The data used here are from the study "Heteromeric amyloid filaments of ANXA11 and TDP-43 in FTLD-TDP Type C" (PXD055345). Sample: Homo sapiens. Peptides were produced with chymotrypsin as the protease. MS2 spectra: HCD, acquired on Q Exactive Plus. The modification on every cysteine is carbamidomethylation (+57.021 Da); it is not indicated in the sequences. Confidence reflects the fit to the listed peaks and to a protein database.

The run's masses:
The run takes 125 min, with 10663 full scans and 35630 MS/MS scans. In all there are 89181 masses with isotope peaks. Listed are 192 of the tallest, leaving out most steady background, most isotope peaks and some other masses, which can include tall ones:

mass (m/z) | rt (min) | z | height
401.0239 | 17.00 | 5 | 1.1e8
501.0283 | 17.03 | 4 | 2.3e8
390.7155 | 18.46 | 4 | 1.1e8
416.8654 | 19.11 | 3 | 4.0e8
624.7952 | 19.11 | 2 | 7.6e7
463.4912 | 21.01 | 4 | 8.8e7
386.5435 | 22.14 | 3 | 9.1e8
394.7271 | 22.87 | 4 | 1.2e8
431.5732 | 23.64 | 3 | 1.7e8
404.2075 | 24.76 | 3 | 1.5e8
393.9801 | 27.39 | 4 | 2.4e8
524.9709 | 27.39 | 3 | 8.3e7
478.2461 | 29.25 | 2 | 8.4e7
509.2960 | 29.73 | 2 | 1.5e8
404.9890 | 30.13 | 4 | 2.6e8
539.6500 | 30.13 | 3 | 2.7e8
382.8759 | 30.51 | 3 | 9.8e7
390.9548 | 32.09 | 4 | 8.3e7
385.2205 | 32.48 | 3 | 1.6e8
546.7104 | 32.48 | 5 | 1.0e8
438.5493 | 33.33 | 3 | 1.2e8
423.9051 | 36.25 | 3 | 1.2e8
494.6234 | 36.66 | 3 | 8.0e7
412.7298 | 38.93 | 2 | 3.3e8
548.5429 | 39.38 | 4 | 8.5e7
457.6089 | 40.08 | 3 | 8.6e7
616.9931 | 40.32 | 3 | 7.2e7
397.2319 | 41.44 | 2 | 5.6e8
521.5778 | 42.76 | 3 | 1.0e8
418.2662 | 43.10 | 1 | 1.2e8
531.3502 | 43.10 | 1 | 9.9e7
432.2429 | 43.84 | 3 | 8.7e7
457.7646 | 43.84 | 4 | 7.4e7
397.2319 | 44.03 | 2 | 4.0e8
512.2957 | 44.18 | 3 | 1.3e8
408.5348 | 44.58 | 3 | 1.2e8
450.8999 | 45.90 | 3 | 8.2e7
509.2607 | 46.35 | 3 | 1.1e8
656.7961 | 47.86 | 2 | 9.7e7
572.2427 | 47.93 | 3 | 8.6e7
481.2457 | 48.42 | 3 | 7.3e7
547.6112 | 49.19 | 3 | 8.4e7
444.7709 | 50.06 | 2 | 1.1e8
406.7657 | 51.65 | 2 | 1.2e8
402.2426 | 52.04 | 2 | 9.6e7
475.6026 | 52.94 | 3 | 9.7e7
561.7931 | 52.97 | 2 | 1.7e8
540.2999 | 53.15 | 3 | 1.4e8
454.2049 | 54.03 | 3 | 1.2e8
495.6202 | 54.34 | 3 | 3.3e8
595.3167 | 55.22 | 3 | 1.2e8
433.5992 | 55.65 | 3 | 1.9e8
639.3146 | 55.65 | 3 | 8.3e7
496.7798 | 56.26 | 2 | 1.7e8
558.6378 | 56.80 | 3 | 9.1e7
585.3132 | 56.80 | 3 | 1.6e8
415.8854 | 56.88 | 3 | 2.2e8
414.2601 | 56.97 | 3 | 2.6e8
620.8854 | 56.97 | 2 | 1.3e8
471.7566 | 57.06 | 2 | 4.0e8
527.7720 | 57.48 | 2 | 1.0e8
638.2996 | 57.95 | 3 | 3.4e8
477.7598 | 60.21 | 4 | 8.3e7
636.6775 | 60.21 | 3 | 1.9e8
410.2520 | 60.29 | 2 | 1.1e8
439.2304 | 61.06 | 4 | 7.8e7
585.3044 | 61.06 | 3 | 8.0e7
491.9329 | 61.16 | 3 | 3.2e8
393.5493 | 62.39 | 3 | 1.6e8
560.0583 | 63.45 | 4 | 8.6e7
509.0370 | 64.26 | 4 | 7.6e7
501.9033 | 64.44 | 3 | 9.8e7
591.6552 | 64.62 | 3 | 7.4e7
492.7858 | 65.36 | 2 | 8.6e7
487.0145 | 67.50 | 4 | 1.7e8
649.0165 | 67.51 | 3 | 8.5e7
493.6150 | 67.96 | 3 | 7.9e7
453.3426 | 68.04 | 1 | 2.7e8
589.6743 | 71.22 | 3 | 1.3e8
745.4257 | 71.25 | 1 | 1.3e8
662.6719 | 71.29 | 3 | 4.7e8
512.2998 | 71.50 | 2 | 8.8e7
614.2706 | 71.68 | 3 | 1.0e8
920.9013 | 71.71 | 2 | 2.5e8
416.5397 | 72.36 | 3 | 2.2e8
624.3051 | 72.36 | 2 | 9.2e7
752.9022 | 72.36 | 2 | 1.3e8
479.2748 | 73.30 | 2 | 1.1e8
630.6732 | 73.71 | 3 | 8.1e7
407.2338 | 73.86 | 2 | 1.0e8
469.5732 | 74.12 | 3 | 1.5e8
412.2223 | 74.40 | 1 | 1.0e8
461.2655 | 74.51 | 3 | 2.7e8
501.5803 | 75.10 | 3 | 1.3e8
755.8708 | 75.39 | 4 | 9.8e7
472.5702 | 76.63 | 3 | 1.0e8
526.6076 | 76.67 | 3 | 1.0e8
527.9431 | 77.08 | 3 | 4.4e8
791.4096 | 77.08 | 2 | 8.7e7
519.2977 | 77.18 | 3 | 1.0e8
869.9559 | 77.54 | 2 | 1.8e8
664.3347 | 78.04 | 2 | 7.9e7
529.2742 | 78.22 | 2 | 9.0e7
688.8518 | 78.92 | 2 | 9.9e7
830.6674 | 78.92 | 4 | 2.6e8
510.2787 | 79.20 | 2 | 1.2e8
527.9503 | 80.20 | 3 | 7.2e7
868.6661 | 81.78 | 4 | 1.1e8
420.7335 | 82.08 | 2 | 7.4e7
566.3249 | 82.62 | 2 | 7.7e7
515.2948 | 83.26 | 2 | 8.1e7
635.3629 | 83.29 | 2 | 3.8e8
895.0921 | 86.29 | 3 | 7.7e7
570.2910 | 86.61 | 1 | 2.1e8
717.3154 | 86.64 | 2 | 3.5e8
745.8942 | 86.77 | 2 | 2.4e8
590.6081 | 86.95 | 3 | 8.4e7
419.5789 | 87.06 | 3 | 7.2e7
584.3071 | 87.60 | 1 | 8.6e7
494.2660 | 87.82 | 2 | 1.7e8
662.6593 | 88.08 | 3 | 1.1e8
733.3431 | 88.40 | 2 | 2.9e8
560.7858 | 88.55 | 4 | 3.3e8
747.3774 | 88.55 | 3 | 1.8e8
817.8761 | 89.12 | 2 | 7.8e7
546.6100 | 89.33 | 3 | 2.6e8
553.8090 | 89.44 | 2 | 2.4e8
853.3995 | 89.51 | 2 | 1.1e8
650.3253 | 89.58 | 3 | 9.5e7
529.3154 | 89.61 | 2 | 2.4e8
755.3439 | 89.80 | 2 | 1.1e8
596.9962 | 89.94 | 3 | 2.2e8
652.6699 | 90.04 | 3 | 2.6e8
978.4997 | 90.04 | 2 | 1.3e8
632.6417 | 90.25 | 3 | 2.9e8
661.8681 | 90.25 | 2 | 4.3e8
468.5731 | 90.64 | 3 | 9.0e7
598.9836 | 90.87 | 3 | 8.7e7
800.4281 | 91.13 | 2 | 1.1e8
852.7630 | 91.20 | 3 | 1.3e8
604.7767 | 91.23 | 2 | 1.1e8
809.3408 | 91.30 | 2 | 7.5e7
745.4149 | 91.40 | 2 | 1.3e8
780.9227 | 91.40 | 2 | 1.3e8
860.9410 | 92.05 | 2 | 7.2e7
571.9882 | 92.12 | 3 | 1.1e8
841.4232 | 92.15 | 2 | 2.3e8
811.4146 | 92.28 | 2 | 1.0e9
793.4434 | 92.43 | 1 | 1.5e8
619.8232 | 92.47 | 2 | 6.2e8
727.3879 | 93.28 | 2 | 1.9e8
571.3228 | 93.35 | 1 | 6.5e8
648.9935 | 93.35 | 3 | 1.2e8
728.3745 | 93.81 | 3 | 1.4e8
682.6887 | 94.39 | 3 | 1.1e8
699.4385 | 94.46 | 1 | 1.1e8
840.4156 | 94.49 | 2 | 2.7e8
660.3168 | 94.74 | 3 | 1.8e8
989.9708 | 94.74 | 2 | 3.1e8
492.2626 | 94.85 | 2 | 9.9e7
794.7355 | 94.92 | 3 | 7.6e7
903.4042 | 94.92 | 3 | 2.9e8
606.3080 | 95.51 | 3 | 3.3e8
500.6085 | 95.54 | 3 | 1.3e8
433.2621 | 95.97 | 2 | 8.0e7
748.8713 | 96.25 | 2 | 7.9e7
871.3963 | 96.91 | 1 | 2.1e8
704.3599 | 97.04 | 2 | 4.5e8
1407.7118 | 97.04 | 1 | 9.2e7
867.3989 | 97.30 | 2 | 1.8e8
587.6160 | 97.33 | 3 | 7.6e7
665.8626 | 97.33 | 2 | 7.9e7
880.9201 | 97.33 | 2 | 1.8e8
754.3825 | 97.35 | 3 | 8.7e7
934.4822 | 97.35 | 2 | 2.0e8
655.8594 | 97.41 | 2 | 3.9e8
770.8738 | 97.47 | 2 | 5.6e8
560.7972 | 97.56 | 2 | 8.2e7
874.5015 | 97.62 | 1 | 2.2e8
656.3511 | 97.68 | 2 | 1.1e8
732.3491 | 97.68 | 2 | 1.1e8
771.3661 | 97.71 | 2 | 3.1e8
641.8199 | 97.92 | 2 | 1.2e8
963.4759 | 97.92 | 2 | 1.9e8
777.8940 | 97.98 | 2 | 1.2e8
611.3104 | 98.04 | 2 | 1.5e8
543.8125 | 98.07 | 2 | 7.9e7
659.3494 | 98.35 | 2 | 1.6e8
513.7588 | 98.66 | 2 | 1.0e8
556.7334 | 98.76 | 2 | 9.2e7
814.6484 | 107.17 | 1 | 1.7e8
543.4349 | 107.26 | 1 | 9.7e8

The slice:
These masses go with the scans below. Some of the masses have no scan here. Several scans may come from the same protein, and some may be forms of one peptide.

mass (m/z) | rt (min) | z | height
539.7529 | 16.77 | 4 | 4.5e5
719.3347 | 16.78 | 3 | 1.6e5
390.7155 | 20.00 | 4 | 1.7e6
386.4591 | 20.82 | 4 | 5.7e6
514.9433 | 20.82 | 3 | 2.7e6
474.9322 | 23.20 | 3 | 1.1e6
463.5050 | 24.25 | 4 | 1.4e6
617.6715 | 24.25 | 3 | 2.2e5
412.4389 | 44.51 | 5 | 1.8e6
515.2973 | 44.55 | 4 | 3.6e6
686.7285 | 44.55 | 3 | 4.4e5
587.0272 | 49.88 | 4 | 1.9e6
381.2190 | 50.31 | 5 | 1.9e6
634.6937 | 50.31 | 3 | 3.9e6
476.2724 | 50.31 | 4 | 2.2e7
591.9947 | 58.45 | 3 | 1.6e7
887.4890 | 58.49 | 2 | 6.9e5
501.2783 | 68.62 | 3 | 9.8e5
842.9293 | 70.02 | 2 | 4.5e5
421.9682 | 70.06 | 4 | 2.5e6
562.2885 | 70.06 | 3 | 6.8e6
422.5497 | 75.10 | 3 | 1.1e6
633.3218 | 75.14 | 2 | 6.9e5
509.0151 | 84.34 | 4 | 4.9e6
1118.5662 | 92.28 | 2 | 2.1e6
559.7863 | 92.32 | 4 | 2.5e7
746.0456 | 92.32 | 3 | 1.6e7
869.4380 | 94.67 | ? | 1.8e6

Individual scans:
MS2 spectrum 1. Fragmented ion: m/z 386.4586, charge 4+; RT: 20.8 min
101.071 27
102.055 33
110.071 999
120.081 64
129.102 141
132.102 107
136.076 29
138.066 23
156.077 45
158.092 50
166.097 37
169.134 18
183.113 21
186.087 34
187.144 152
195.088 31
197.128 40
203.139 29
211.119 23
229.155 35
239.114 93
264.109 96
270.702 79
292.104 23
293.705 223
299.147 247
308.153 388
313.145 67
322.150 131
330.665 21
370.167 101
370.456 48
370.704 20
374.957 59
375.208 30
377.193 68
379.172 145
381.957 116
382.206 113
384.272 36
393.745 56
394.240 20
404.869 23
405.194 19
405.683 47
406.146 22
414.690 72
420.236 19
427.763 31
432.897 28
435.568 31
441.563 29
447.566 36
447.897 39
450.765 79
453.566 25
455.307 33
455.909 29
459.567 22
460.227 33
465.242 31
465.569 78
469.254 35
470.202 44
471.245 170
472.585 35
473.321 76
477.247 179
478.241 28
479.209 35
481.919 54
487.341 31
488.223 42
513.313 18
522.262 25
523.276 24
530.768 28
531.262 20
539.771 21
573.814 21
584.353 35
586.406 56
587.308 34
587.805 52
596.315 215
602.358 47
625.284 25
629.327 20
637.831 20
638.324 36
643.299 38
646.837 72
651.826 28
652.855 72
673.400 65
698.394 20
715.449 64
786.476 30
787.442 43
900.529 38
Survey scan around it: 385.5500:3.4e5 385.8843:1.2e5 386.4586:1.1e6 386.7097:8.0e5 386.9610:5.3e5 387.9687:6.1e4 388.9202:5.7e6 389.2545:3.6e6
Best match: HTIN[Ammonia-loss]GHNAEVRKAL (confidence 75%)
Peak assignments:
- y_1, 132.102
- y_2, 203.139
- y_4, 487.341
- y_5, 586.406
- y_5++, 293.705
- y_6, 715.449
- y_7, 786.476
- y_7++, 393.745
- y_8, 900.529
- y_8++, 450.765
- y_11++, 596.315
- y_12++, 652.855
- y_12+++, 435.568
- y_13+++, 469.254
- b_2, 239.114
- b_6, 643.299
- b_6++, 322.150
- b_7++, 379.172
- b_8++, 414.690
- b_9++, 479.209
- b_11+++, 404.869
- b_12+++, 447.566
- b_13+++, 471.245
- y_11-H2O++, 587.308
- y_11-NH3++, 587.805
- b_5-H2O, 488.223
- b_6-H2O, 625.284
- b_6-H2O++, 313.145
- b_7-H2O++, 370.167
- b_8-H2O++, 405.683
- b_9-H2O++, 470.202
- a_2, 211.119
- parent-H2O++++, 381.957
- parent-NH3++++, 382.206
- internal NA-CO, 158.092
- internal NA, 186.087
- internal GH, 195.088
- internal N[Ammonia-loss]GH, 292.104
- internal VRK, 384.272
- internal N[Ammonia-loss]GHN, 406.146
- internal VRKA, 455.307
- internal EVRK, 513.313
- imm. E, 102.055
- imm. H, 110.071
- b_12+++ isotope, 447.897

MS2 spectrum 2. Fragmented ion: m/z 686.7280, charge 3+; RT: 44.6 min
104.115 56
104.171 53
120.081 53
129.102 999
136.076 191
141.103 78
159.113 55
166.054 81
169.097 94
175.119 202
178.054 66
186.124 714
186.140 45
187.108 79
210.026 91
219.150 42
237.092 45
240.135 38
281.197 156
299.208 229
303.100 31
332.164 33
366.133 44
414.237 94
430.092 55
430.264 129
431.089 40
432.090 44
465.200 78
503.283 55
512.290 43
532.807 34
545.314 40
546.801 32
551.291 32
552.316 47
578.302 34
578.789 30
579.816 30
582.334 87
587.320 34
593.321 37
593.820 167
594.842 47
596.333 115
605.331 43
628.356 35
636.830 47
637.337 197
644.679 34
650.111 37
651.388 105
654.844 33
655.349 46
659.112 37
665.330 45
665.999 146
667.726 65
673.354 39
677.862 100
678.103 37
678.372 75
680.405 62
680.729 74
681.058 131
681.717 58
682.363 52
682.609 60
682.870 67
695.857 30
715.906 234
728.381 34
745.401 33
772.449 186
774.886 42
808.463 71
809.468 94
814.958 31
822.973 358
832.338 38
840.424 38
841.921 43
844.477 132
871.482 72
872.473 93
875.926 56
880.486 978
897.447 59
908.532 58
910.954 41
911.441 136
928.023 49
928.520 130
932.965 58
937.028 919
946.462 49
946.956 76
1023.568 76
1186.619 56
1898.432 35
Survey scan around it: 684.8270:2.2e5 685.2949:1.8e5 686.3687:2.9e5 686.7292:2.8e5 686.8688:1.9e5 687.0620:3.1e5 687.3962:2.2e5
Best match: GKIDTIEIITDRQSGKKR (confidence 99%)
Peak assignments:
- y_1, 175.119
- y_7++, 430.264
- y_10++, 594.842
- y_11++, 651.388
- y_12++, 715.906
- y_13++, 772.449
- y_14++, 822.973
- y_15++, 880.486
- y_16++, 937.028
- b_2, 186.124
- b_3, 299.208
- b_4, 414.237
- y_15-H2O++, 871.482
- y_16-H2O++, 928.023
- y_16-NH3++, 928.520
- b_2-NH3, 169.097
- b_3-H2O, 281.197
- b_3-H2O++, 141.103
- parent-H2O+++, 680.729
- parent-H2O+++ isotope, 681.058

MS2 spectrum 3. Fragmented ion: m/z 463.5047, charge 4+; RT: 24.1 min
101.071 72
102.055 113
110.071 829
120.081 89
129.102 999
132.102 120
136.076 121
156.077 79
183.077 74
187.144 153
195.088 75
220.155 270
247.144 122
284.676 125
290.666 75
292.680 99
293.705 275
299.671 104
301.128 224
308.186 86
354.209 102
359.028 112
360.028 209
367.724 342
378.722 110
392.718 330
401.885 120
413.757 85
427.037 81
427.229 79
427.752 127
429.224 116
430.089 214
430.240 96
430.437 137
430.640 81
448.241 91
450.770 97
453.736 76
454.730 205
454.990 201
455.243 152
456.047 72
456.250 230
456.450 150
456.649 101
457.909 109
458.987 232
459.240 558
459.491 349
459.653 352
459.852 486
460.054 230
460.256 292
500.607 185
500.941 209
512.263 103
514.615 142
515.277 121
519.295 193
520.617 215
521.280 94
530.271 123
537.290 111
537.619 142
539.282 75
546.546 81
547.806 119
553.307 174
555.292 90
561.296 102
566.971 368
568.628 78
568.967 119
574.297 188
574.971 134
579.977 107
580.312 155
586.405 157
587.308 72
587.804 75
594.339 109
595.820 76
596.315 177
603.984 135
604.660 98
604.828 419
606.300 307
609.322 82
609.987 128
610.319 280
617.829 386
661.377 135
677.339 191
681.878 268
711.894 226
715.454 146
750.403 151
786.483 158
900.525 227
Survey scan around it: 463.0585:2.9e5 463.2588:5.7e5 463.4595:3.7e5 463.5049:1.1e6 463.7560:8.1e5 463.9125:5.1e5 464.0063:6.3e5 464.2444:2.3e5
Best match: KYHTINGHNAEVRKAL (confidence 99%)
Peak assignments:
- y_1, 132.102
- y_5, 586.405
- y_5++, 293.705
- y_7, 786.483
- y_8, 900.525
- y_8++, 450.770
- y_9++, 519.295
- y_10++, 547.806
- y_11++, 604.828
- y_13++, 711.894
- y_14+++, 520.617
- y_15+++, 574.971
- b_3, 429.224
- b_4, 530.271
- y_11-H2O++, 595.820
- y_11-NH3++, 596.315
- b_4-H2O, 512.263
- imm. E, 102.055
- imm. H, 110.071
- imm. Y, 136.076

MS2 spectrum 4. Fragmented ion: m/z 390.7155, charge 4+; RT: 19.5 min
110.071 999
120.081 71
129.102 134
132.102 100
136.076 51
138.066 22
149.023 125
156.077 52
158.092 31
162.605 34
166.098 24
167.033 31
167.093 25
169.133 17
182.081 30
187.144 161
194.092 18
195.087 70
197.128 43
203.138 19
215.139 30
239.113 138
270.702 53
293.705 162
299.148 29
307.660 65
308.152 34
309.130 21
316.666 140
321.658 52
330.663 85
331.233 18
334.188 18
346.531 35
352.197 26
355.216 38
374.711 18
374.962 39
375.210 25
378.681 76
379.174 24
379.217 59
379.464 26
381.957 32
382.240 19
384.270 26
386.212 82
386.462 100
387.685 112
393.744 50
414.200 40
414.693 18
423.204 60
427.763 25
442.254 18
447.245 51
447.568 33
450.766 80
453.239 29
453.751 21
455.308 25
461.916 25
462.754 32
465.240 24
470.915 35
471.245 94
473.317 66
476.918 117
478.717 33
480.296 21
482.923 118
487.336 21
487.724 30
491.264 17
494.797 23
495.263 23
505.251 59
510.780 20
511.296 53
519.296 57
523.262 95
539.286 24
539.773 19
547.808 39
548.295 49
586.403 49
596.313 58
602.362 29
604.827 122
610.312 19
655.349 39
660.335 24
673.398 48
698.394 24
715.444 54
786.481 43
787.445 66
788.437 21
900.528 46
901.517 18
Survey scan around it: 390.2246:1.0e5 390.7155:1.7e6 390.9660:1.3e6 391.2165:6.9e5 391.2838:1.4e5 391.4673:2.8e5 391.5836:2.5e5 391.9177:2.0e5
Against scan 3, this peptide measures about 291.16 Da lighter. Shared peaks include that scan's y_5, y_5++, y_7, y_8, y_8++, y_9++, y_10++ and y_11++. Shifted by that mass: that scan's b_4 to 239.113 (b_2 here).
Best match: HTINGHNAEVRKAL (confidence 99%)
Peak assignments:
- y_1, 132.102
- y_2, 203.138
- y_3, 331.233
- y_4, 487.336
- y_5, 586.403
- y_5++, 293.705
- y_6, 715.444
- y_7, 786.481
- y_7++, 393.744
- y_8, 900.528
- y_8++, 450.766
- y_9++, 519.296
- y_9+++, 346.531
- y_10++, 547.808
- y_11++, 604.827
- b_2, 239.113
- b_3, 352.197
- b_5, 523.262
- b_6++, 330.663
- b_7++, 387.685
- b_8++, 423.204
- b_9++, 487.724
- b_12+++, 453.239
- b_13+++, 476.918
- y_8-NH3++, 442.254
- y_9-NH3++, 510.780
- y_11-NH3++, 596.313
- b_3-H2O, 334.188
- b_5-H2O, 505.251
- b_6-H2O++, 321.658
- b_7-H2O++, 378.681
- b_7-NH3++, 379.174
- b_8-H2O++, 414.200
- b_8-NH3++, 414.693
- b_9-H2O++, 478.717
- a_5, 495.263
- parent-H2O++++, 386.212
- parent-NH3++++, 386.462
- internal GH-CO, 167.093
- internal TI-CO, 187.144
- internal GH, 195.087
- internal TI-H2O, 197.128
- internal TI, 215.139
- internal NGH, 309.130
- internal VRK, 384.270
- internal VRKA, 455.308
- imm. H, 110.071

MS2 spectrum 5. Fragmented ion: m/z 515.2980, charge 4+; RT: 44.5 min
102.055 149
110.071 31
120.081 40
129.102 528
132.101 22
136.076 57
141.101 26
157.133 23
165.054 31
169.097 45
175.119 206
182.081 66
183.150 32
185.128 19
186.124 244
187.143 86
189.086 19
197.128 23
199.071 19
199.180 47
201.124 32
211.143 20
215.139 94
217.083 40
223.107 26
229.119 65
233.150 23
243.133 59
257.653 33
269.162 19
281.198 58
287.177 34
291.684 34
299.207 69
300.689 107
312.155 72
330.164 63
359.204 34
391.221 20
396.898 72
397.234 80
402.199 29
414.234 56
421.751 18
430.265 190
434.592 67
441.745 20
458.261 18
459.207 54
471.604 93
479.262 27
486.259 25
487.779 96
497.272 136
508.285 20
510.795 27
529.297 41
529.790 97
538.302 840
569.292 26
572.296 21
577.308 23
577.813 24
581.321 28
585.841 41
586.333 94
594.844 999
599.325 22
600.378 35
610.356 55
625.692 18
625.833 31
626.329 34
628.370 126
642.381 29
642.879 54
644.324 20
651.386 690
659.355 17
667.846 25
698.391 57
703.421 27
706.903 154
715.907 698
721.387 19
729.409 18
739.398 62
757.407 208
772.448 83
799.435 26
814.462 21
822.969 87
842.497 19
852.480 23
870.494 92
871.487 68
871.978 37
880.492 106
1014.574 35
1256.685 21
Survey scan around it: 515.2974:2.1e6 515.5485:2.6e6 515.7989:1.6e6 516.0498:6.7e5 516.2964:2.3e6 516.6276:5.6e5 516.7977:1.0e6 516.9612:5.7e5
The same neutral mass as scan 2, in a different charge state and at about the same time. Recurring here: that scan's y_1, y_7++, y_10++, y_11++, y_12++, y_13++, y_14++ and y_15++.
Best match: GKIDTIEIITDRQSGKKR (confidence 99%)
Peak assignments:
- y_1, 175.119
- y_6, 703.421
- y_7++, 430.265
- y_7+++, 287.177
- y_8++, 487.779
- y_9++, 538.302
- y_9+++, 359.204
- y_10++, 594.844
- y_10+++, 396.898
- y_11++, 651.386
- y_11+++, 434.592
- y_12++, 715.907
- y_13++, 772.448
- y_14++, 822.969
- y_15++, 880.492
- b_2, 186.124
- b_3, 299.207
- b_4, 414.234
- b_6, 628.370
- b_7, 757.407
- b_8, 870.494
- y_7-NH3, 842.497
- y_7-NH3++, 421.751
- y_8-NH3++, 479.262
- y_9-H2O++, 529.297
- y_9-NH3++, 529.790
- y_10-H2O++, 585.841
- y_10-NH3++, 586.333
- y_11-H2O++, 642.381
- y_11-NH3++, 642.879
- y_12-H2O++, 706.903
- y_14-NH3++, 814.462
- y_15-H2O++, 871.487
- y_15-NH3++, 871.978
- b_2-NH3, 169.097
- b_3-H2O, 281.198
- b_3-H2O++, 141.101
- b_5-H2O, 497.272
- b_6-H2O, 610.356
- b_7-H2O, 739.398
- b_8-H2O, 852.480
- a_7, 729.409
- parent-H2O++++, 510.795
- internal TI-CO, 187.143
- internal DT-CO, 189.086
- internal TI-H2O, 197.128
- internal DT-H2O, 199.071
- internal ID-CO, 201.124
- internal TI, 215.139
- internal DT, 217.083
- internal ID, 229.119
- internal IE, 243.133
- internal IDT-H2O, 312.155
- internal IDT, 330.164
- internal KIDT, 458.261
- internal DTIE, 459.207
- imm. E, 102.055
- y_10+++ isotope, 397.234

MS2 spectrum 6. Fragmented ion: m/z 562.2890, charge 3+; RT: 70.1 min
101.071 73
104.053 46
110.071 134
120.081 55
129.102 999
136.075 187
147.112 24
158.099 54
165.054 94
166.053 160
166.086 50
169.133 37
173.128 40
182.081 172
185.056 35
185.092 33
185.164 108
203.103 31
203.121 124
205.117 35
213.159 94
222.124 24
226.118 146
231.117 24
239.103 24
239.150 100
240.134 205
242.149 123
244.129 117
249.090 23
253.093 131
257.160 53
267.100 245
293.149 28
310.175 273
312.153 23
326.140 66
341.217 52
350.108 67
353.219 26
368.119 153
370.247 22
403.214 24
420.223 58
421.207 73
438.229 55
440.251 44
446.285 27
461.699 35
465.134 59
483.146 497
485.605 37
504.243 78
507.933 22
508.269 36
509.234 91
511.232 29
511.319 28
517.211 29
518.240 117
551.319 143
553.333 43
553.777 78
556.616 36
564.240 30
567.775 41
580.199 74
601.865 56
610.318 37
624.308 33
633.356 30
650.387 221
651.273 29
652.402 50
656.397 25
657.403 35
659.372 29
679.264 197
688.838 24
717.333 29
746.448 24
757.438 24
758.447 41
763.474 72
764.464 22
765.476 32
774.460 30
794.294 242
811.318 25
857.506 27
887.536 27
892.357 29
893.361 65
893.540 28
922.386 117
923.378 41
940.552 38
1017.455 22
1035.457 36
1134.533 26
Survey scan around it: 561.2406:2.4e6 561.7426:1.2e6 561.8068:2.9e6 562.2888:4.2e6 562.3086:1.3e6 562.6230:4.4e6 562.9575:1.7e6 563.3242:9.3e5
Best match: DDHDPVDKIVLQKY (confidence 99%)
Peak assignments:
- y_1, 182.081
- y_2, 310.175
- y_3, 438.229
- y_4, 551.319
- y_5, 650.387
- y_6, 763.474
- y_7++, 446.285
- y_9++, 553.333
- y_10++, 601.865
- y_11++, 659.372
- y_12+++, 485.605
- b_3, 368.119
- b_4, 483.146
- b_5, 580.199
- b_6, 679.264
- b_7, 794.294
- b_8, 922.386
- b_8++, 461.699
- b_9++, 518.240
- b_10, 1134.533
- b_10++, 567.775
- b_11++, 624.308
- y_2-NH3, 293.149
- y_3-H2O, 420.223
- y_3-NH3, 421.207
- y_5-NH3, 633.356
- y_6-NH3, 746.448
- b_3-H2O, 350.108
- b_4-H2O, 465.134
- b_9-H2O, 1017.455
- b_9-H2O++, 509.234
- a_6, 651.273
- parent-NH3+++, 556.616
- internal IV-CO, 185.164
- internal IV, 213.159
- internal LQ, 242.149
- internal DK, 244.129
- internal DH, 253.093
- internal QK, 257.160
- internal DPV, 312.153
- internal VLQ, 341.217
- internal PVDK, 440.251
- internal PVDKIV, 652.402
- imm. Q, 101.071
- imm. H, 110.071
- imm. Y, 136.075

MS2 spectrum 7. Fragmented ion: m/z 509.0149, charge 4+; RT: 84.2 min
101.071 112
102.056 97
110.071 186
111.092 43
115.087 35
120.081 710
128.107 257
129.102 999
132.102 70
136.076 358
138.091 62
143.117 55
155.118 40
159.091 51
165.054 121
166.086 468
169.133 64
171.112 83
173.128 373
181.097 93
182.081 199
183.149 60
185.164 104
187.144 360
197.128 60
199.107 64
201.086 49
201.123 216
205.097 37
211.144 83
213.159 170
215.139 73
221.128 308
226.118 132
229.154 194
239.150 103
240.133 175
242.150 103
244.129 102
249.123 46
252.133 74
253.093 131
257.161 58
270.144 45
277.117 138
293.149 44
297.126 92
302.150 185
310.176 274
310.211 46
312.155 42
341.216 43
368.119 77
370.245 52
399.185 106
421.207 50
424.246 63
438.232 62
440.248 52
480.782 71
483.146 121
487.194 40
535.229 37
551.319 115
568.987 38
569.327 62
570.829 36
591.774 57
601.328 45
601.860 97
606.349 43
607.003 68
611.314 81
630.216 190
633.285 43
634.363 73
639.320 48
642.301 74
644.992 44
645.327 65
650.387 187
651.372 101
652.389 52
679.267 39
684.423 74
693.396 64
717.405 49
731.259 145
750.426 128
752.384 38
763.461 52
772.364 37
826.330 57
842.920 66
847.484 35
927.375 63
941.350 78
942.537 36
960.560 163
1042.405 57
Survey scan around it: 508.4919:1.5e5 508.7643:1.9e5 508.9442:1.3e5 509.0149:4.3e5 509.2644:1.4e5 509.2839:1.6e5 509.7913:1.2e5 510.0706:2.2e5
Best match: VTFDDHDPVDKIVLQKY at M+1 (confidence 99%)
Peak assignments:
- y_1, 182.081
- y_2, 310.176
- y_3, 438.232
- y_4, 551.319
- y_5, 650.387
- y_6, 763.461
- y_10++, 601.860
- y_14++, 842.920
- y_15+++, 611.314
- y_16+++, 644.992
- b_2, 201.123
- b_8, 927.375
- y_2-NH3, 293.149
- y_3-NH3, 421.207
- a_2, 173.128
- internal DPV, 312.155
- internal VLQ, 341.216
- internal DDH, 368.119
- internal LQK, 370.245
- internal PVDK, 440.248
- internal DDHD, 483.146
- imm. Q, 101.071
- imm. H, 110.071
- imm. F, 120.081
- imm. Y, 136.076
- y_16+++ isotope, 645.327

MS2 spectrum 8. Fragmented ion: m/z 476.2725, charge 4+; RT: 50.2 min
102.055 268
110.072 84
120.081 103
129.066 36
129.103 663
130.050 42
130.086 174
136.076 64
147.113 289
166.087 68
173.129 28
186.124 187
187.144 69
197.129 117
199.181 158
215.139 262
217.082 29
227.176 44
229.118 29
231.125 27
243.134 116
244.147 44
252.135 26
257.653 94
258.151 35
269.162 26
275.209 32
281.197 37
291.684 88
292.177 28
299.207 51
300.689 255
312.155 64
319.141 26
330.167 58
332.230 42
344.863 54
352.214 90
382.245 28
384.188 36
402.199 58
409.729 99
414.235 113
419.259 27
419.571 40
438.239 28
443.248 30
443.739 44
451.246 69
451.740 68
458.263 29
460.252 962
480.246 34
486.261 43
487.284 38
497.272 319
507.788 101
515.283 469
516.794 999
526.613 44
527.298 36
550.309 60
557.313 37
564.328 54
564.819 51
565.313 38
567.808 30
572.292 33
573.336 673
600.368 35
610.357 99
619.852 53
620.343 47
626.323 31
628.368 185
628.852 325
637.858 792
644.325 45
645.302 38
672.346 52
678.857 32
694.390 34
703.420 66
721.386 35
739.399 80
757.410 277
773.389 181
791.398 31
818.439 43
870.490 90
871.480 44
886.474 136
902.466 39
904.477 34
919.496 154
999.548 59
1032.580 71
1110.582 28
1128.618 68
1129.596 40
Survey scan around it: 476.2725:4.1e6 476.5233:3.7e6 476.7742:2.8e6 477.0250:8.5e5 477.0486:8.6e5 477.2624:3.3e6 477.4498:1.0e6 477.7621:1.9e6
Compared with scan 2, the neutral mass is about 156.10 Da lighter. Recurring here: scan 2's b_2, b_3 and b_4. Moved by the same mass, divided by the ion's charge: scan 2's y_7++ to 352.214 (y_6++ here), y_10++ to 516.794 (y_9++ here), y_11++ to 573.336 (y_10++ here), y_12++ to 637.858 (y_11++ here).
Best match: GKIDTIEIITDRQSGKK (confidence 99%)
Peak assignments:
- y_1, 147.113
- y_2, 275.209
- y_3, 332.230
- y_4, 419.259
- y_6, 703.420
- y_6++, 352.214
- y_7++, 409.729
- y_8, 919.496
- y_8++, 460.252
- y_9, 1032.580
- y_9++, 516.794
- y_9+++, 344.863
- y_10++, 573.336
- y_11++, 637.858
- b_2, 186.124
- b_3, 299.207
- b_4, 414.235
- b_5, 515.283
- b_6, 628.368
- b_7, 757.410
- b_8, 870.490
- y_1-H2O, 129.103
- y_1-NH3, 130.086
- y_8-NH3, 902.466
- y_8-H2O++, 451.246
- y_8-NH3++, 451.740
- y_9-H2O++, 507.788
- y_10-H2O++, 564.328
- y_10-NH3++, 564.819
- y_11-H2O++, 628.852
- b_3-H2O, 281.197
- b_5-H2O, 497.272
- b_6-H2O, 610.357
- b_7-H2O, 739.399
- a_5, 487.284
- a_6, 600.368
- internal TI-CO, 187.144
- internal TI-H2O, 197.129
- internal II-CO, 199.181
- internal TI, 215.139
- internal DT, 217.082
- internal II, 227.176
- internal ID, 229.118
- internal IE, 243.134
- internal IDT-H2O, 312.155
- internal IDT, 330.167
- internal IDTI, 443.248
- internal KIDT, 458.263
- imm. E, 102.055

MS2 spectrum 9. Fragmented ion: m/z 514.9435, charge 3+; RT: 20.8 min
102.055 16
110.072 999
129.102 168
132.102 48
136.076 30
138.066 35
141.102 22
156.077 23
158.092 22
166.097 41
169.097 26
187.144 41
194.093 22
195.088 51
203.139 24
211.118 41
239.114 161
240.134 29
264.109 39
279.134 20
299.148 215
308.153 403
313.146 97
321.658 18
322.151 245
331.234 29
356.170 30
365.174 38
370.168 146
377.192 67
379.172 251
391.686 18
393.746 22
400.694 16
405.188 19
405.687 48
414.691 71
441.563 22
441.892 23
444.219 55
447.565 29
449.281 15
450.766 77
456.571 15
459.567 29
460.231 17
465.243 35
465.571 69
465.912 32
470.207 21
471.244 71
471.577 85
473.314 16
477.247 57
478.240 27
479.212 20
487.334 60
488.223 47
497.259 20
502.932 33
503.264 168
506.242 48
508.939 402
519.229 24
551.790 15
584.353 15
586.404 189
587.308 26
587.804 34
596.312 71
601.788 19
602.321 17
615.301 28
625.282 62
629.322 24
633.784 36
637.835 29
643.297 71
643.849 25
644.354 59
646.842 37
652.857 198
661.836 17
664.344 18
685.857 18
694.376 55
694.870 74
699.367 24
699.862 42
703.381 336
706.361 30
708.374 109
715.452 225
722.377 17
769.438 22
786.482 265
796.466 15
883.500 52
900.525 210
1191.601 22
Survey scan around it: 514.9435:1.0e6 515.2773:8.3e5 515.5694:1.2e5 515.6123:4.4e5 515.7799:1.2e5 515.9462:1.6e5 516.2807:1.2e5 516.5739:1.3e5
Against scan 4, this peptide measures about 17.02 Da lighter. Shared peaks include scan 4's y_3, y_4, y_5, y_6, y_7, y_7++, y_8 and y_8++. Moved by the same mass, divided by the ion's charge: scan 4's b_6++ to 322.151, b_7++ to 379.172, b_8++ to 414.691, b_9++ to 479.212, y_11++ to 596.312.
Best match: HTIN[Ammonia-loss]GHNAEVRKAL (confidence 75%)
Peak assignments:
- y_1, 132.102
- y_2, 203.139
- y_3, 331.234
- y_4, 487.334
- y_5, 586.404
- y_6, 715.452
- y_7, 786.482
- y_7++, 393.746
- y_8, 900.525
- y_8++, 450.766
- y_11++, 596.312
- y_12++, 652.857
- y_13++, 703.381
- b_2, 239.114
- b_6, 643.297
- b_6++, 322.151
- b_7++, 379.172
- b_8++, 414.691
- b_9++, 479.212
- b_13++, 706.361
- y_8-NH3, 883.500
- y_11-H2O++, 587.308
- y_11-NH3++, 587.804
- y_12-H2O++, 643.849
- y_13-H2O++, 694.376
- y_13-NH3++, 694.870
- b_5-H2O, 488.223
- b_6-H2O, 625.282
- b_6-H2O++, 313.146
- b_7-H2O++, 370.168
- b_8-H2O++, 405.687
- b_9-H2O++, 470.207
- b_12-H2O++, 661.836
- a_2, 211.118
- a_6, 615.301
- parent-H2O+++, 508.939
- internal GH, 195.088
- internal IN[Ammonia-loss]GH, 405.188
- imm. E, 102.055
- imm. H, 110.072

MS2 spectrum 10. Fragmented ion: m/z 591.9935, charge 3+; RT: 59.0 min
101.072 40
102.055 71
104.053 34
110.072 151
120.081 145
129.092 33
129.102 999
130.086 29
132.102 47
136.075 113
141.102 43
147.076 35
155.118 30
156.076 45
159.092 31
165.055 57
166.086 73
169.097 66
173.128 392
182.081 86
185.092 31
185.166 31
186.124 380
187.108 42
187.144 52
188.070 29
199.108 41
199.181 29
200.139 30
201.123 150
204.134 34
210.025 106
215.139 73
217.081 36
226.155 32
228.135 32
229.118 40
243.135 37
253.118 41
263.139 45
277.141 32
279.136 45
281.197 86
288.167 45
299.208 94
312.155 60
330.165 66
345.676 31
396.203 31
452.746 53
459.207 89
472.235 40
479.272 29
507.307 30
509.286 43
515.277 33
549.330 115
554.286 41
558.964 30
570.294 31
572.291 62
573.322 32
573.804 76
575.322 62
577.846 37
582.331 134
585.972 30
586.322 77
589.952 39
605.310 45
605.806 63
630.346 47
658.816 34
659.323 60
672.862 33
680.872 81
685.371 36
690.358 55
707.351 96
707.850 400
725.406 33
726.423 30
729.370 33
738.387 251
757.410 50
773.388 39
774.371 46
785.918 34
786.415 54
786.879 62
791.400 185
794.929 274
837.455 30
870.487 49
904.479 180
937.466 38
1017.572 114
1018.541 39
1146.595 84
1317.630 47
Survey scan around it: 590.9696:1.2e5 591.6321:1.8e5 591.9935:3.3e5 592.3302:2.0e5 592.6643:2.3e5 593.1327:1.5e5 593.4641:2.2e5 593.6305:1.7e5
Compared with scan 8, the neutral mass is about 128.10 Da lighter. Recurring here: that scan's b_2, b_3, b_5, b_7 and b_8. Moved by the same mass, divided by the ion's charge: scan 8's y_3 to 204.134 (y_2 here), y_6 to 575.322 (y_5 here), y_6++ to 288.167 (y_5++ here), y_7++ to 345.676 (y_6++ here), y_8 to 791.400 (y_7 here).
Best match: GKIDTIEIITDRQSGK (confidence 99%)
Peak assignments:
- y_2, 204.134
- y_5, 575.322
- y_5++, 288.167
- y_6, 690.358
- y_6++, 345.676
- y_7, 791.400
- y_7++, 396.203
- y_8, 904.479
- y_8++, 452.746
- y_9, 1017.572
- y_9++, 509.286
- y_10, 1146.595
- y_10++, 573.804
- y_11++, 630.346
- y_12++, 680.872
- y_13++, 738.387
- y_14++, 794.929
- b_2, 186.124
- b_3, 299.208
- b_5, 515.277
- b_7, 757.410
- b_8, 870.487
- b_14++, 785.918
- y_1-H2O, 129.102
- y_1-NH3, 130.086
- y_2-NH3, 187.108
- y_7-H2O, 773.388
- y_7-NH3, 774.371
- y_13-H2O++, 729.370
- y_14-NH3++, 786.415
- b_2-NH3, 169.097
- b_3-H2O, 281.197
- b_3-H2O++, 141.102
- b_4-NH3++, 199.108
- parent-NH3+++, 586.322
- internal IDT-H2O, 312.155
- internal IDT, 330.165
- internal DTIE, 459.207
- imm. Q, 101.072
- imm. E, 102.055

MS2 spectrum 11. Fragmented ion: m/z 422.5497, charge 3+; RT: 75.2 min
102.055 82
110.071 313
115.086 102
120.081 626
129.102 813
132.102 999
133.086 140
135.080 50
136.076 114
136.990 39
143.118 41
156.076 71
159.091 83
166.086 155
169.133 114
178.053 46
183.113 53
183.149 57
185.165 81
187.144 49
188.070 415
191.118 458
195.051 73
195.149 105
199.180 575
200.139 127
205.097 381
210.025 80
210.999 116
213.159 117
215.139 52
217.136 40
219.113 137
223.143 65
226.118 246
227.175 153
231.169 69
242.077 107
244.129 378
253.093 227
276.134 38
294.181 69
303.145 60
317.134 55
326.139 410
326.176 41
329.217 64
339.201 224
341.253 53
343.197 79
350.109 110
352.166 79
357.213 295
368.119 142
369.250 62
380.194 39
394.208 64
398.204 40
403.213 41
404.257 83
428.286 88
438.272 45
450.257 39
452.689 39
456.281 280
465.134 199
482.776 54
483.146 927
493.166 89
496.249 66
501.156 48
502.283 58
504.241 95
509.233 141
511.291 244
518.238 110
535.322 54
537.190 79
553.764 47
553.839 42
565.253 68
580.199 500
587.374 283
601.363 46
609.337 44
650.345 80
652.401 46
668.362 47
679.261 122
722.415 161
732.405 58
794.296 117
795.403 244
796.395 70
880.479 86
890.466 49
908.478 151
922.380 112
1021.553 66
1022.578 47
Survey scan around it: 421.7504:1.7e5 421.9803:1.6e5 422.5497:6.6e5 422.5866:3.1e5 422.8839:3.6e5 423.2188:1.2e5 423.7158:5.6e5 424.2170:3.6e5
Compared with scan 6, the neutral mass is about 419.22 Da lighter. The peaks in common include scan 6's b_3, b_4, b_5, b_6, b_7, b_8 and b_9++. Shifted by that mass: scan 6's y_4 to 132.102 (y_1 here), y_5 to 231.169 (y_2 here).
Best match: DDHDPVDKIVL (confidence 98%)
Peak assignments:
- y_1, 132.102
- y_2, 231.169
- y_5, 587.374
- b_3, 368.119
- b_4, 483.146
- b_4++, 242.077
- b_5, 580.199
- b_6, 679.261
- b_7, 794.296
- b_8, 922.380
- b_9++, 518.238
- y_2-H2O, 213.159
- b_3-H2O, 350.109
- b_4-H2O, 465.134
- b_8-H2O++, 452.689
- b_9-H2O++, 509.233
- internal KIV, 341.253
- internal VDK, 343.197
- internal DKI, 357.213
- internal VDKI, 456.281
- internal PVDKIV, 652.401
- imm. H, 110.071

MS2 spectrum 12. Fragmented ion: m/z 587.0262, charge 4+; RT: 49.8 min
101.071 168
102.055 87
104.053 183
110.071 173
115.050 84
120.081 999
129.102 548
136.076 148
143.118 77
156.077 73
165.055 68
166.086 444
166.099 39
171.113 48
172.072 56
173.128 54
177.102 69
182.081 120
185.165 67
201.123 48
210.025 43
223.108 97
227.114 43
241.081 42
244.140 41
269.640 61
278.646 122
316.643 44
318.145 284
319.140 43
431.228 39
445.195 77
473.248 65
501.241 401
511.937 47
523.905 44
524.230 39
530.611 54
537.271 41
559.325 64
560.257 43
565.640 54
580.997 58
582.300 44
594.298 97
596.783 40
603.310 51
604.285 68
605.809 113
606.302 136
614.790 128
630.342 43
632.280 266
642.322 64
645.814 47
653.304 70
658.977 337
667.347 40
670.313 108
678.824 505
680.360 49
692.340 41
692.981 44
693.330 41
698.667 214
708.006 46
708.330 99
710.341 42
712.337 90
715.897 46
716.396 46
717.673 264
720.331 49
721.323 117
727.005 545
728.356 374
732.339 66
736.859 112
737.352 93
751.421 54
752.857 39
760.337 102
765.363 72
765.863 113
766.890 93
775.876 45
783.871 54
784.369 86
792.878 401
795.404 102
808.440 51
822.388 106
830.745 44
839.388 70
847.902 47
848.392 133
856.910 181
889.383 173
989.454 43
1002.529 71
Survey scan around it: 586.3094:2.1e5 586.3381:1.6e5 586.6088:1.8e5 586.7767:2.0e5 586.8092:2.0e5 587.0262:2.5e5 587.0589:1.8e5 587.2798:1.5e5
Best match: SRQEMQEVQSSRSGRGGNFGF at M+1 (confidence 99%)
Peak assignments:
- y_1, 166.086
- y_2, 223.108
- y_12++, 614.790
- y_13++, 678.824
- y_14++, 728.356
- y_15++, 792.878
- y_16++, 856.910
- b_2, 244.140
- b_4, 501.241
- b_5, 632.280
- b_5++, 316.643
- b_6, 760.337
- b_7, 889.383
- b_7++, 445.195
- b_18+++, 658.977
- b_20+++, 727.005
- y_13-NH3++, 670.313
- y_15-H2O++, 783.871
- y_15-NH3++, 784.369
- y_16-H2O++, 847.902
- y_16-NH3++, 848.392
- b_2-NH3, 227.114
- a_4, 473.248
- a_5, 604.285
- internal GG, 115.050
- internal GN, 172.072
- internal GNF, 319.140
- imm. Q, 101.071
- imm. E, 102.055
- imm. M, 104.053
- imm. F, 120.081

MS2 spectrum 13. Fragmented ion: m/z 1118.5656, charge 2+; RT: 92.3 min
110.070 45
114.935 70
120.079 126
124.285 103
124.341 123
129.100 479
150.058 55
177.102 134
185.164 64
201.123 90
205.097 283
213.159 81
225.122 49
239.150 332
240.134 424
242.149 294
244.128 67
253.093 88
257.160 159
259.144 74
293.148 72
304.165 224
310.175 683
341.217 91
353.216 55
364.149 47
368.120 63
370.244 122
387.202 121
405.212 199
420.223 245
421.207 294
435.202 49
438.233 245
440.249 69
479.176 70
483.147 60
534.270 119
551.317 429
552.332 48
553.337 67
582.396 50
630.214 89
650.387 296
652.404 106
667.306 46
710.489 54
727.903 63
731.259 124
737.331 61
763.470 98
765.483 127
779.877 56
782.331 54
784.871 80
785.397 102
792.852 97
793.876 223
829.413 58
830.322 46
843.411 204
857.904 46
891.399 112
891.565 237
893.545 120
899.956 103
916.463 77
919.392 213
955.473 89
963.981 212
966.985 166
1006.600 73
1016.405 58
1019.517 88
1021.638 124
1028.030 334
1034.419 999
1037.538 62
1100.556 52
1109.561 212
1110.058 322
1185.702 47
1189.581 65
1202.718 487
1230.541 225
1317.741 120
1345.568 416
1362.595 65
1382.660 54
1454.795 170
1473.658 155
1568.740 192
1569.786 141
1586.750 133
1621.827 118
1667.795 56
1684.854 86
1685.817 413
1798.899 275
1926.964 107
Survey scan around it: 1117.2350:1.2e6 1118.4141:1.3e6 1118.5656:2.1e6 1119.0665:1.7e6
Against scan 6, this peptide measures about 551.27 Da heavier. Shared peaks include that scan's y_2, y_3, y_4, y_5, y_6 and y_9++. Shifted by that mass: that scan's b_3 to 919.392 (b_8 here), b_4 to 1034.419 (b_9 here), b_6 to 1230.541 (b_11 here), b_7 to 1345.568 (b_12 here), b_8 to 1473.658 (b_13 here).
Best match: GFVTFDDHDPVDKIVLQKY (confidence 99%)
Peak assignments:
- y_2, 310.175
- y_3, 438.233
- y_4, 551.317
- y_5, 650.387
- y_6, 763.470
- y_7, 891.565
- y_8, 1006.600
- y_9++, 553.337
- y_10, 1202.718
- y_11, 1317.741
- y_12, 1454.795
- y_12++, 727.903
- y_14, 1684.854
- y_15++, 916.463
- y_16++, 966.985
- b_2, 205.097
- b_3, 304.165
- b_4, 405.212
- b_6, 667.306
- b_7, 782.331
- b_8, 919.392
- b_9, 1034.419
- b_11, 1230.541
- b_12, 1345.568
- b_13, 1473.658
- b_13++, 737.331
- b_14, 1586.750
- b_14++, 793.876
- b_15, 1685.817
- b_15++, 843.411
- b_16, 1798.899
- b_16++, 899.956
- b_17, 1926.964
- b_17++, 963.981
- b_18++, 1028.030
- y_2-NH3, 293.148
- y_3-H2O, 420.223
- y_3-NH3, 421.207
- b_4-H2O, 387.202
- b_5-H2O, 534.270
- b_9-H2O, 1016.405
- b_14-H2O, 1568.740
- b_14-H2O++, 784.871
- b_15-H2O, 1667.795
- b_17-NH3++, 955.473
- b_18-NH3++, 1019.517
- a_2, 177.102
- a_8, 891.399
- parent-H2O++, 1109.561
- parent-NH3++, 1110.058
- internal IV-CO, 185.164
- internal VT, 201.123
- internal IV, 213.159
- internal LQ, 242.149
- internal DK, 244.128
- internal DH, 253.093
- internal QK, 257.160
- internal VLQ, 341.217
- internal TFD, 364.149
- internal DDH, 368.120
- internal LQK, 370.244
- internal PVDK, 440.249
- internal TFDD, 479.176
- internal DDHD, 483.147
- internal PVDKIV, 652.404
- imm. H, 110.070
- imm. F, 120.079

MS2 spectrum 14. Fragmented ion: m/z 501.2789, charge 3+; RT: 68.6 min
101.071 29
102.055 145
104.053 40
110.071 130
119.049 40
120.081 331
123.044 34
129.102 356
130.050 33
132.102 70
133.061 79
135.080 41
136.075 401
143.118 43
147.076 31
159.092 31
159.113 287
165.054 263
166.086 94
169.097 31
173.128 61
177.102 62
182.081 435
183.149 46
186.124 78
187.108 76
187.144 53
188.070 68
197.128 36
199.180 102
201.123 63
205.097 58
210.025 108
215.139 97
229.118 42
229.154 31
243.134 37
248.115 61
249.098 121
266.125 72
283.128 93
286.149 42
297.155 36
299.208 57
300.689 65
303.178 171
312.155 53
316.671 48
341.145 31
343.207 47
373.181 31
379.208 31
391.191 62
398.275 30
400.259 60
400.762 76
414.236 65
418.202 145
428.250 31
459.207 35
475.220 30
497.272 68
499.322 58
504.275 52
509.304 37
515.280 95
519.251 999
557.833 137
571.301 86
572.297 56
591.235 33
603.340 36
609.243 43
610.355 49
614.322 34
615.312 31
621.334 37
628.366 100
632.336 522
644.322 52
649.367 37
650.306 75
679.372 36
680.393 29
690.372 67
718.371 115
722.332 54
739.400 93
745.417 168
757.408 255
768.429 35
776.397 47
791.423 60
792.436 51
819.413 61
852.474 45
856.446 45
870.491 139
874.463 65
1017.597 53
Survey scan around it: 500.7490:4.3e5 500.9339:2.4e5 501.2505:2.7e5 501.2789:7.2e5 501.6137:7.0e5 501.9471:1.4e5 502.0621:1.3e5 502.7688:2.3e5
Relative to scan 10, this peptide measures about 272.14 Da lighter. The peaks in common include scan 10's b_2, b_3, b_5, b_7 and b_8. Shifted by that mass, divided by the ion's charge: that scan's y_5 to 303.178 (y_2 here), y_7 to 519.251 (y_4 here), y_8 to 632.336 (y_5 here), y_8++ to 316.671 (y_5++ here), y_9 to 745.417 (y_6 here).
Best match: GKIDTIEIITDRQ (confidence 99%)
Peak assignments:
- y_1, 147.076
- y_2, 303.178
- y_3, 418.202
- y_4, 519.251
- y_5, 632.336
- y_5++, 316.671
- y_6, 745.417
- y_7, 874.463
- b_2, 186.124
- b_3, 299.208
- b_4, 414.236
- b_5, 515.280
- b_6, 628.366
- b_7, 757.408
- b_7++, 379.208
- b_8, 870.491
- y_1-NH3, 130.050
- y_2-NH3, 286.149
- y_5-H2O, 614.322
- y_5-NH3, 615.312
- y_7-H2O, 856.446
- b_2-NH3, 169.097
- b_5-H2O, 497.272
- b_6-H2O, 610.355
- b_7-H2O, 739.400
- b_8-H2O, 852.474
- internal TDR, 373.181
- internal DTIE, 459.207
- imm. Q, 101.071
- imm. E, 102.055

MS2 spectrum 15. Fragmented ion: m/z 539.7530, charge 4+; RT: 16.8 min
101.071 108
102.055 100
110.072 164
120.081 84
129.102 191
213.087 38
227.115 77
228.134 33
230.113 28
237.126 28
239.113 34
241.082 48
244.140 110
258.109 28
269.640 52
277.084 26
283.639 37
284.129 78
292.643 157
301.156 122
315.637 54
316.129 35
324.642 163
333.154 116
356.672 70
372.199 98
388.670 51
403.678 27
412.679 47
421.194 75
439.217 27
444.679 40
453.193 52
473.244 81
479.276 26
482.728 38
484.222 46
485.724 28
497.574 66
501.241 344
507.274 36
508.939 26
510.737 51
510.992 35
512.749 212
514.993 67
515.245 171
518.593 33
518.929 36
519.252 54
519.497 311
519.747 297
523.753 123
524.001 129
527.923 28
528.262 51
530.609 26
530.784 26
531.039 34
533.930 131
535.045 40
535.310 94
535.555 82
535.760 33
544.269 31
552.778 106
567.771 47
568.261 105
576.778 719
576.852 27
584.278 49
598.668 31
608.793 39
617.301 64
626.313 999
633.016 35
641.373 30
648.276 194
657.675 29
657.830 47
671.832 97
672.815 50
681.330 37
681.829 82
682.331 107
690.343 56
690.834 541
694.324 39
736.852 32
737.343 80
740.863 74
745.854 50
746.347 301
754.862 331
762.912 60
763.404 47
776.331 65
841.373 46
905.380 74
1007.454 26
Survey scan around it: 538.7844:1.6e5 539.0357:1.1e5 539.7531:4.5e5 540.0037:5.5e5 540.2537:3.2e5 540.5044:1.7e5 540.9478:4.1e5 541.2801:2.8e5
Best match: SRQEM[Oxidation]QEVQSSRSGRGGNF (confidence 99%)
Peak assignments:
- y_7, 694.324
- y_10++, 512.749
- y_11++, 576.778
- y_12++, 626.313
- y_13++, 690.834
- y_14++, 754.862
- b_2, 244.140
- b_3, 372.199
- b_4, 501.241
- b_5, 648.276
- b_5++, 324.642
- b_6, 776.331
- b_6++, 388.670
- b_7, 905.380
- b_7++, 453.193
- y_11-H2O++, 567.771
- y_11-NH3++, 568.261
- y_12-H2O++, 617.301
- y_13-H2O++, 681.829
- y_14-H2O++, 745.854
- y_14-NH3++, 746.347
- b_2-NH3, 227.115
- b_5-CH4SO, 584.278
- b_5-H2O++, 315.637
- b_5-NH3++, 316.129
- b_7-CH4SO, 841.373
- b_7-NH3++, 444.679
- a_4, 473.244
- parent-CH4SO++++, 523.753
- internal VQ, 228.134
- internal QE-CO, 230.113
- internal QE, 258.109
- internal EM[Oxidation], 277.084
- imm. Q, 101.071
- imm. E, 102.055
- imm. F, 120.081
- parent-CH4SO++++ isotope, 524.001
- y_13-H2O++ isotope, 682.331

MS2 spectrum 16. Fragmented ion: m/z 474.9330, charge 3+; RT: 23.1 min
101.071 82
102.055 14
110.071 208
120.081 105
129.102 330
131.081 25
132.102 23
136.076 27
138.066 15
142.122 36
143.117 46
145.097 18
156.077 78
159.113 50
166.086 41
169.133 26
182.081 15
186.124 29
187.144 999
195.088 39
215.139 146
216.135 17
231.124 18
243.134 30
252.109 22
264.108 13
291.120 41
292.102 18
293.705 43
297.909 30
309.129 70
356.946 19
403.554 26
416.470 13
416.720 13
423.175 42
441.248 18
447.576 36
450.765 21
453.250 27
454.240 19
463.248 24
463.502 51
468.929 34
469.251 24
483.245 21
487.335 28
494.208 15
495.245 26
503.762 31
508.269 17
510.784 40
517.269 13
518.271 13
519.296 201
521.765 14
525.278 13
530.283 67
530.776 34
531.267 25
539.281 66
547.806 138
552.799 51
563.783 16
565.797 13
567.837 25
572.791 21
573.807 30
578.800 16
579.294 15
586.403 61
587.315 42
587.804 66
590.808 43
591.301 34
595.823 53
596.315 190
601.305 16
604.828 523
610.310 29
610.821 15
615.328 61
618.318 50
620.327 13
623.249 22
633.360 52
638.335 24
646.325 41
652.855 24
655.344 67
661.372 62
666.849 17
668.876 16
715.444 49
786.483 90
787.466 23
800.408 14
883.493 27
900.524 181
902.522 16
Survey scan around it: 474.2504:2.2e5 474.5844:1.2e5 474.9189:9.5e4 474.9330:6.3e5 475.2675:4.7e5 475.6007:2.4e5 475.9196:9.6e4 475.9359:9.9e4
Relative to scan 4, this peptide measures about 137.06 Da lighter. Shared peaks include that scan's y_5++, y_6, y_7, y_8, y_8++, y_9++, y_10++ and y_11++. Shifted by that mass: that scan's b_3 to 215.139 (b_2 here).
Best match: TINGHNAEVRKAL (confidence 99%)
Peak assignments:
- y_1, 132.102
- y_4, 487.335
- y_5, 586.403
- y_5++, 293.705
- y_6, 715.444
- y_7, 786.483
- y_8, 900.524
- y_8++, 450.765
- y_9++, 519.296
- y_10++, 547.806
- y_11++, 604.828
- y_11+++, 403.554
- y_12++, 661.372
- y_12+++, 441.248
- b_2, 215.139
- y_8-NH3, 883.493
- y_9-NH3++, 510.784
- y_11-H2O++, 595.823
- y_11-NH3++, 596.315
- y_12-NH3++, 652.855
- a_2, 187.144
- parent-H2O+++, 468.929
- internal GH, 195.088
- internal HN, 252.109
- internal NGH, 309.129
- internal NGHN, 423.175
- imm. E, 102.055
- imm. H, 110.071

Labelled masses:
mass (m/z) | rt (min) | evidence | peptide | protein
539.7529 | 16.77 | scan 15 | SRQEM[Oxidation]QEVQSSRSGRGGNF | HNRNPA2B1
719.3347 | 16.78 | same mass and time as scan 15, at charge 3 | SRQEM[Oxidation]QEVQSSRSGRGGNF | HNRNPA2B1
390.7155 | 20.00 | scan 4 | HTINGHNAEVRKAL | HNRNPA2B1
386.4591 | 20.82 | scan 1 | HTIN[Ammonia-loss]GHNAEVRKAL (uncertain) | HNRNPA2B1, if the peptide is right
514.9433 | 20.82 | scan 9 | HTIN[Ammonia-loss]GHNAEVRKAL (uncertain) | HNRNPA2B1, if the peptide is right
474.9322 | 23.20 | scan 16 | TINGHNAEVRKAL | HNRNPA2B1
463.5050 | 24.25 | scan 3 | KYHTINGHNAEVRKAL | HNRNPA2B1
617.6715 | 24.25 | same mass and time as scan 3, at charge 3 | KYHTINGHNAEVRKAL | HNRNPA2B1
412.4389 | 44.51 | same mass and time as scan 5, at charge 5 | GKIDTIEIITDRQSGKKR | HNRNPA2B1
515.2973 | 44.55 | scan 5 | GKIDTIEIITDRQSGKKR | HNRNPA2B1
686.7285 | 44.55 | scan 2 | GKIDTIEIITDRQSGKKR | HNRNPA2B1
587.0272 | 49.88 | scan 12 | SRQEMQEVQSSRSGRGGNFGF at M+1 | HNRNPA2B1
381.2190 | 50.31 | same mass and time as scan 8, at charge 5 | GKIDTIEIITDRQSGKK | HNRNPA2B1
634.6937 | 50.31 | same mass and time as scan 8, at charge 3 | GKIDTIEIITDRQSGKK | HNRNPA2B1
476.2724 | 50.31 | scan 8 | GKIDTIEIITDRQSGKK | HNRNPA2B1
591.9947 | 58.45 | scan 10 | GKIDTIEIITDRQSGK | HNRNPA2B1
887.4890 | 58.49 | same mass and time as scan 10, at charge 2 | GKIDTIEIITDRQSGK | HNRNPA2B1
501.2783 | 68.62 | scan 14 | GKIDTIEIITDRQ | HNRNPA2B1
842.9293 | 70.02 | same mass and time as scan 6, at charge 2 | DDHDPVDKIVLQKY | HNRNPA2B1
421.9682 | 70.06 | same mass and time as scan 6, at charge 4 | DDHDPVDKIVLQKY | HNRNPA2B1
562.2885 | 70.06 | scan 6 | DDHDPVDKIVLQKY | HNRNPA2B1
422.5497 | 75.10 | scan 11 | DDHDPVDKIVL | HNRNPA2B1
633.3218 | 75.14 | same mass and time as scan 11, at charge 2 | DDHDPVDKIVL | HNRNPA2B1
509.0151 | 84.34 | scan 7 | VTFDDHDPVDKIVLQKY at M+1 | HNRNPA2B1
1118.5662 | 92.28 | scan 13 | GFVTFDDHDPVDKIVLQKY | HNRNPA2B1
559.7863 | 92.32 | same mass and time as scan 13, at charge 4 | GFVTFDDHDPVDKIVLQKY | HNRNPA2B1
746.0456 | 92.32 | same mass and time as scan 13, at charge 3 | GFVTFDDHDPVDKIVLQKY | HNRNPA2B1
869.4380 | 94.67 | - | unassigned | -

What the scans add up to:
- Scans 2, 3, 4, 5, 6, 7, 8, 10, 11, 12, 13, 14, 15 and 16: 13 peptides of Heterogeneous nuclear ribonucleoproteins A2/B1 (HNRNPA2B1, P22626). These scans cover residues 136-153 and 156-209 of its 353 residues. Scans 1 and 9 may belong here too.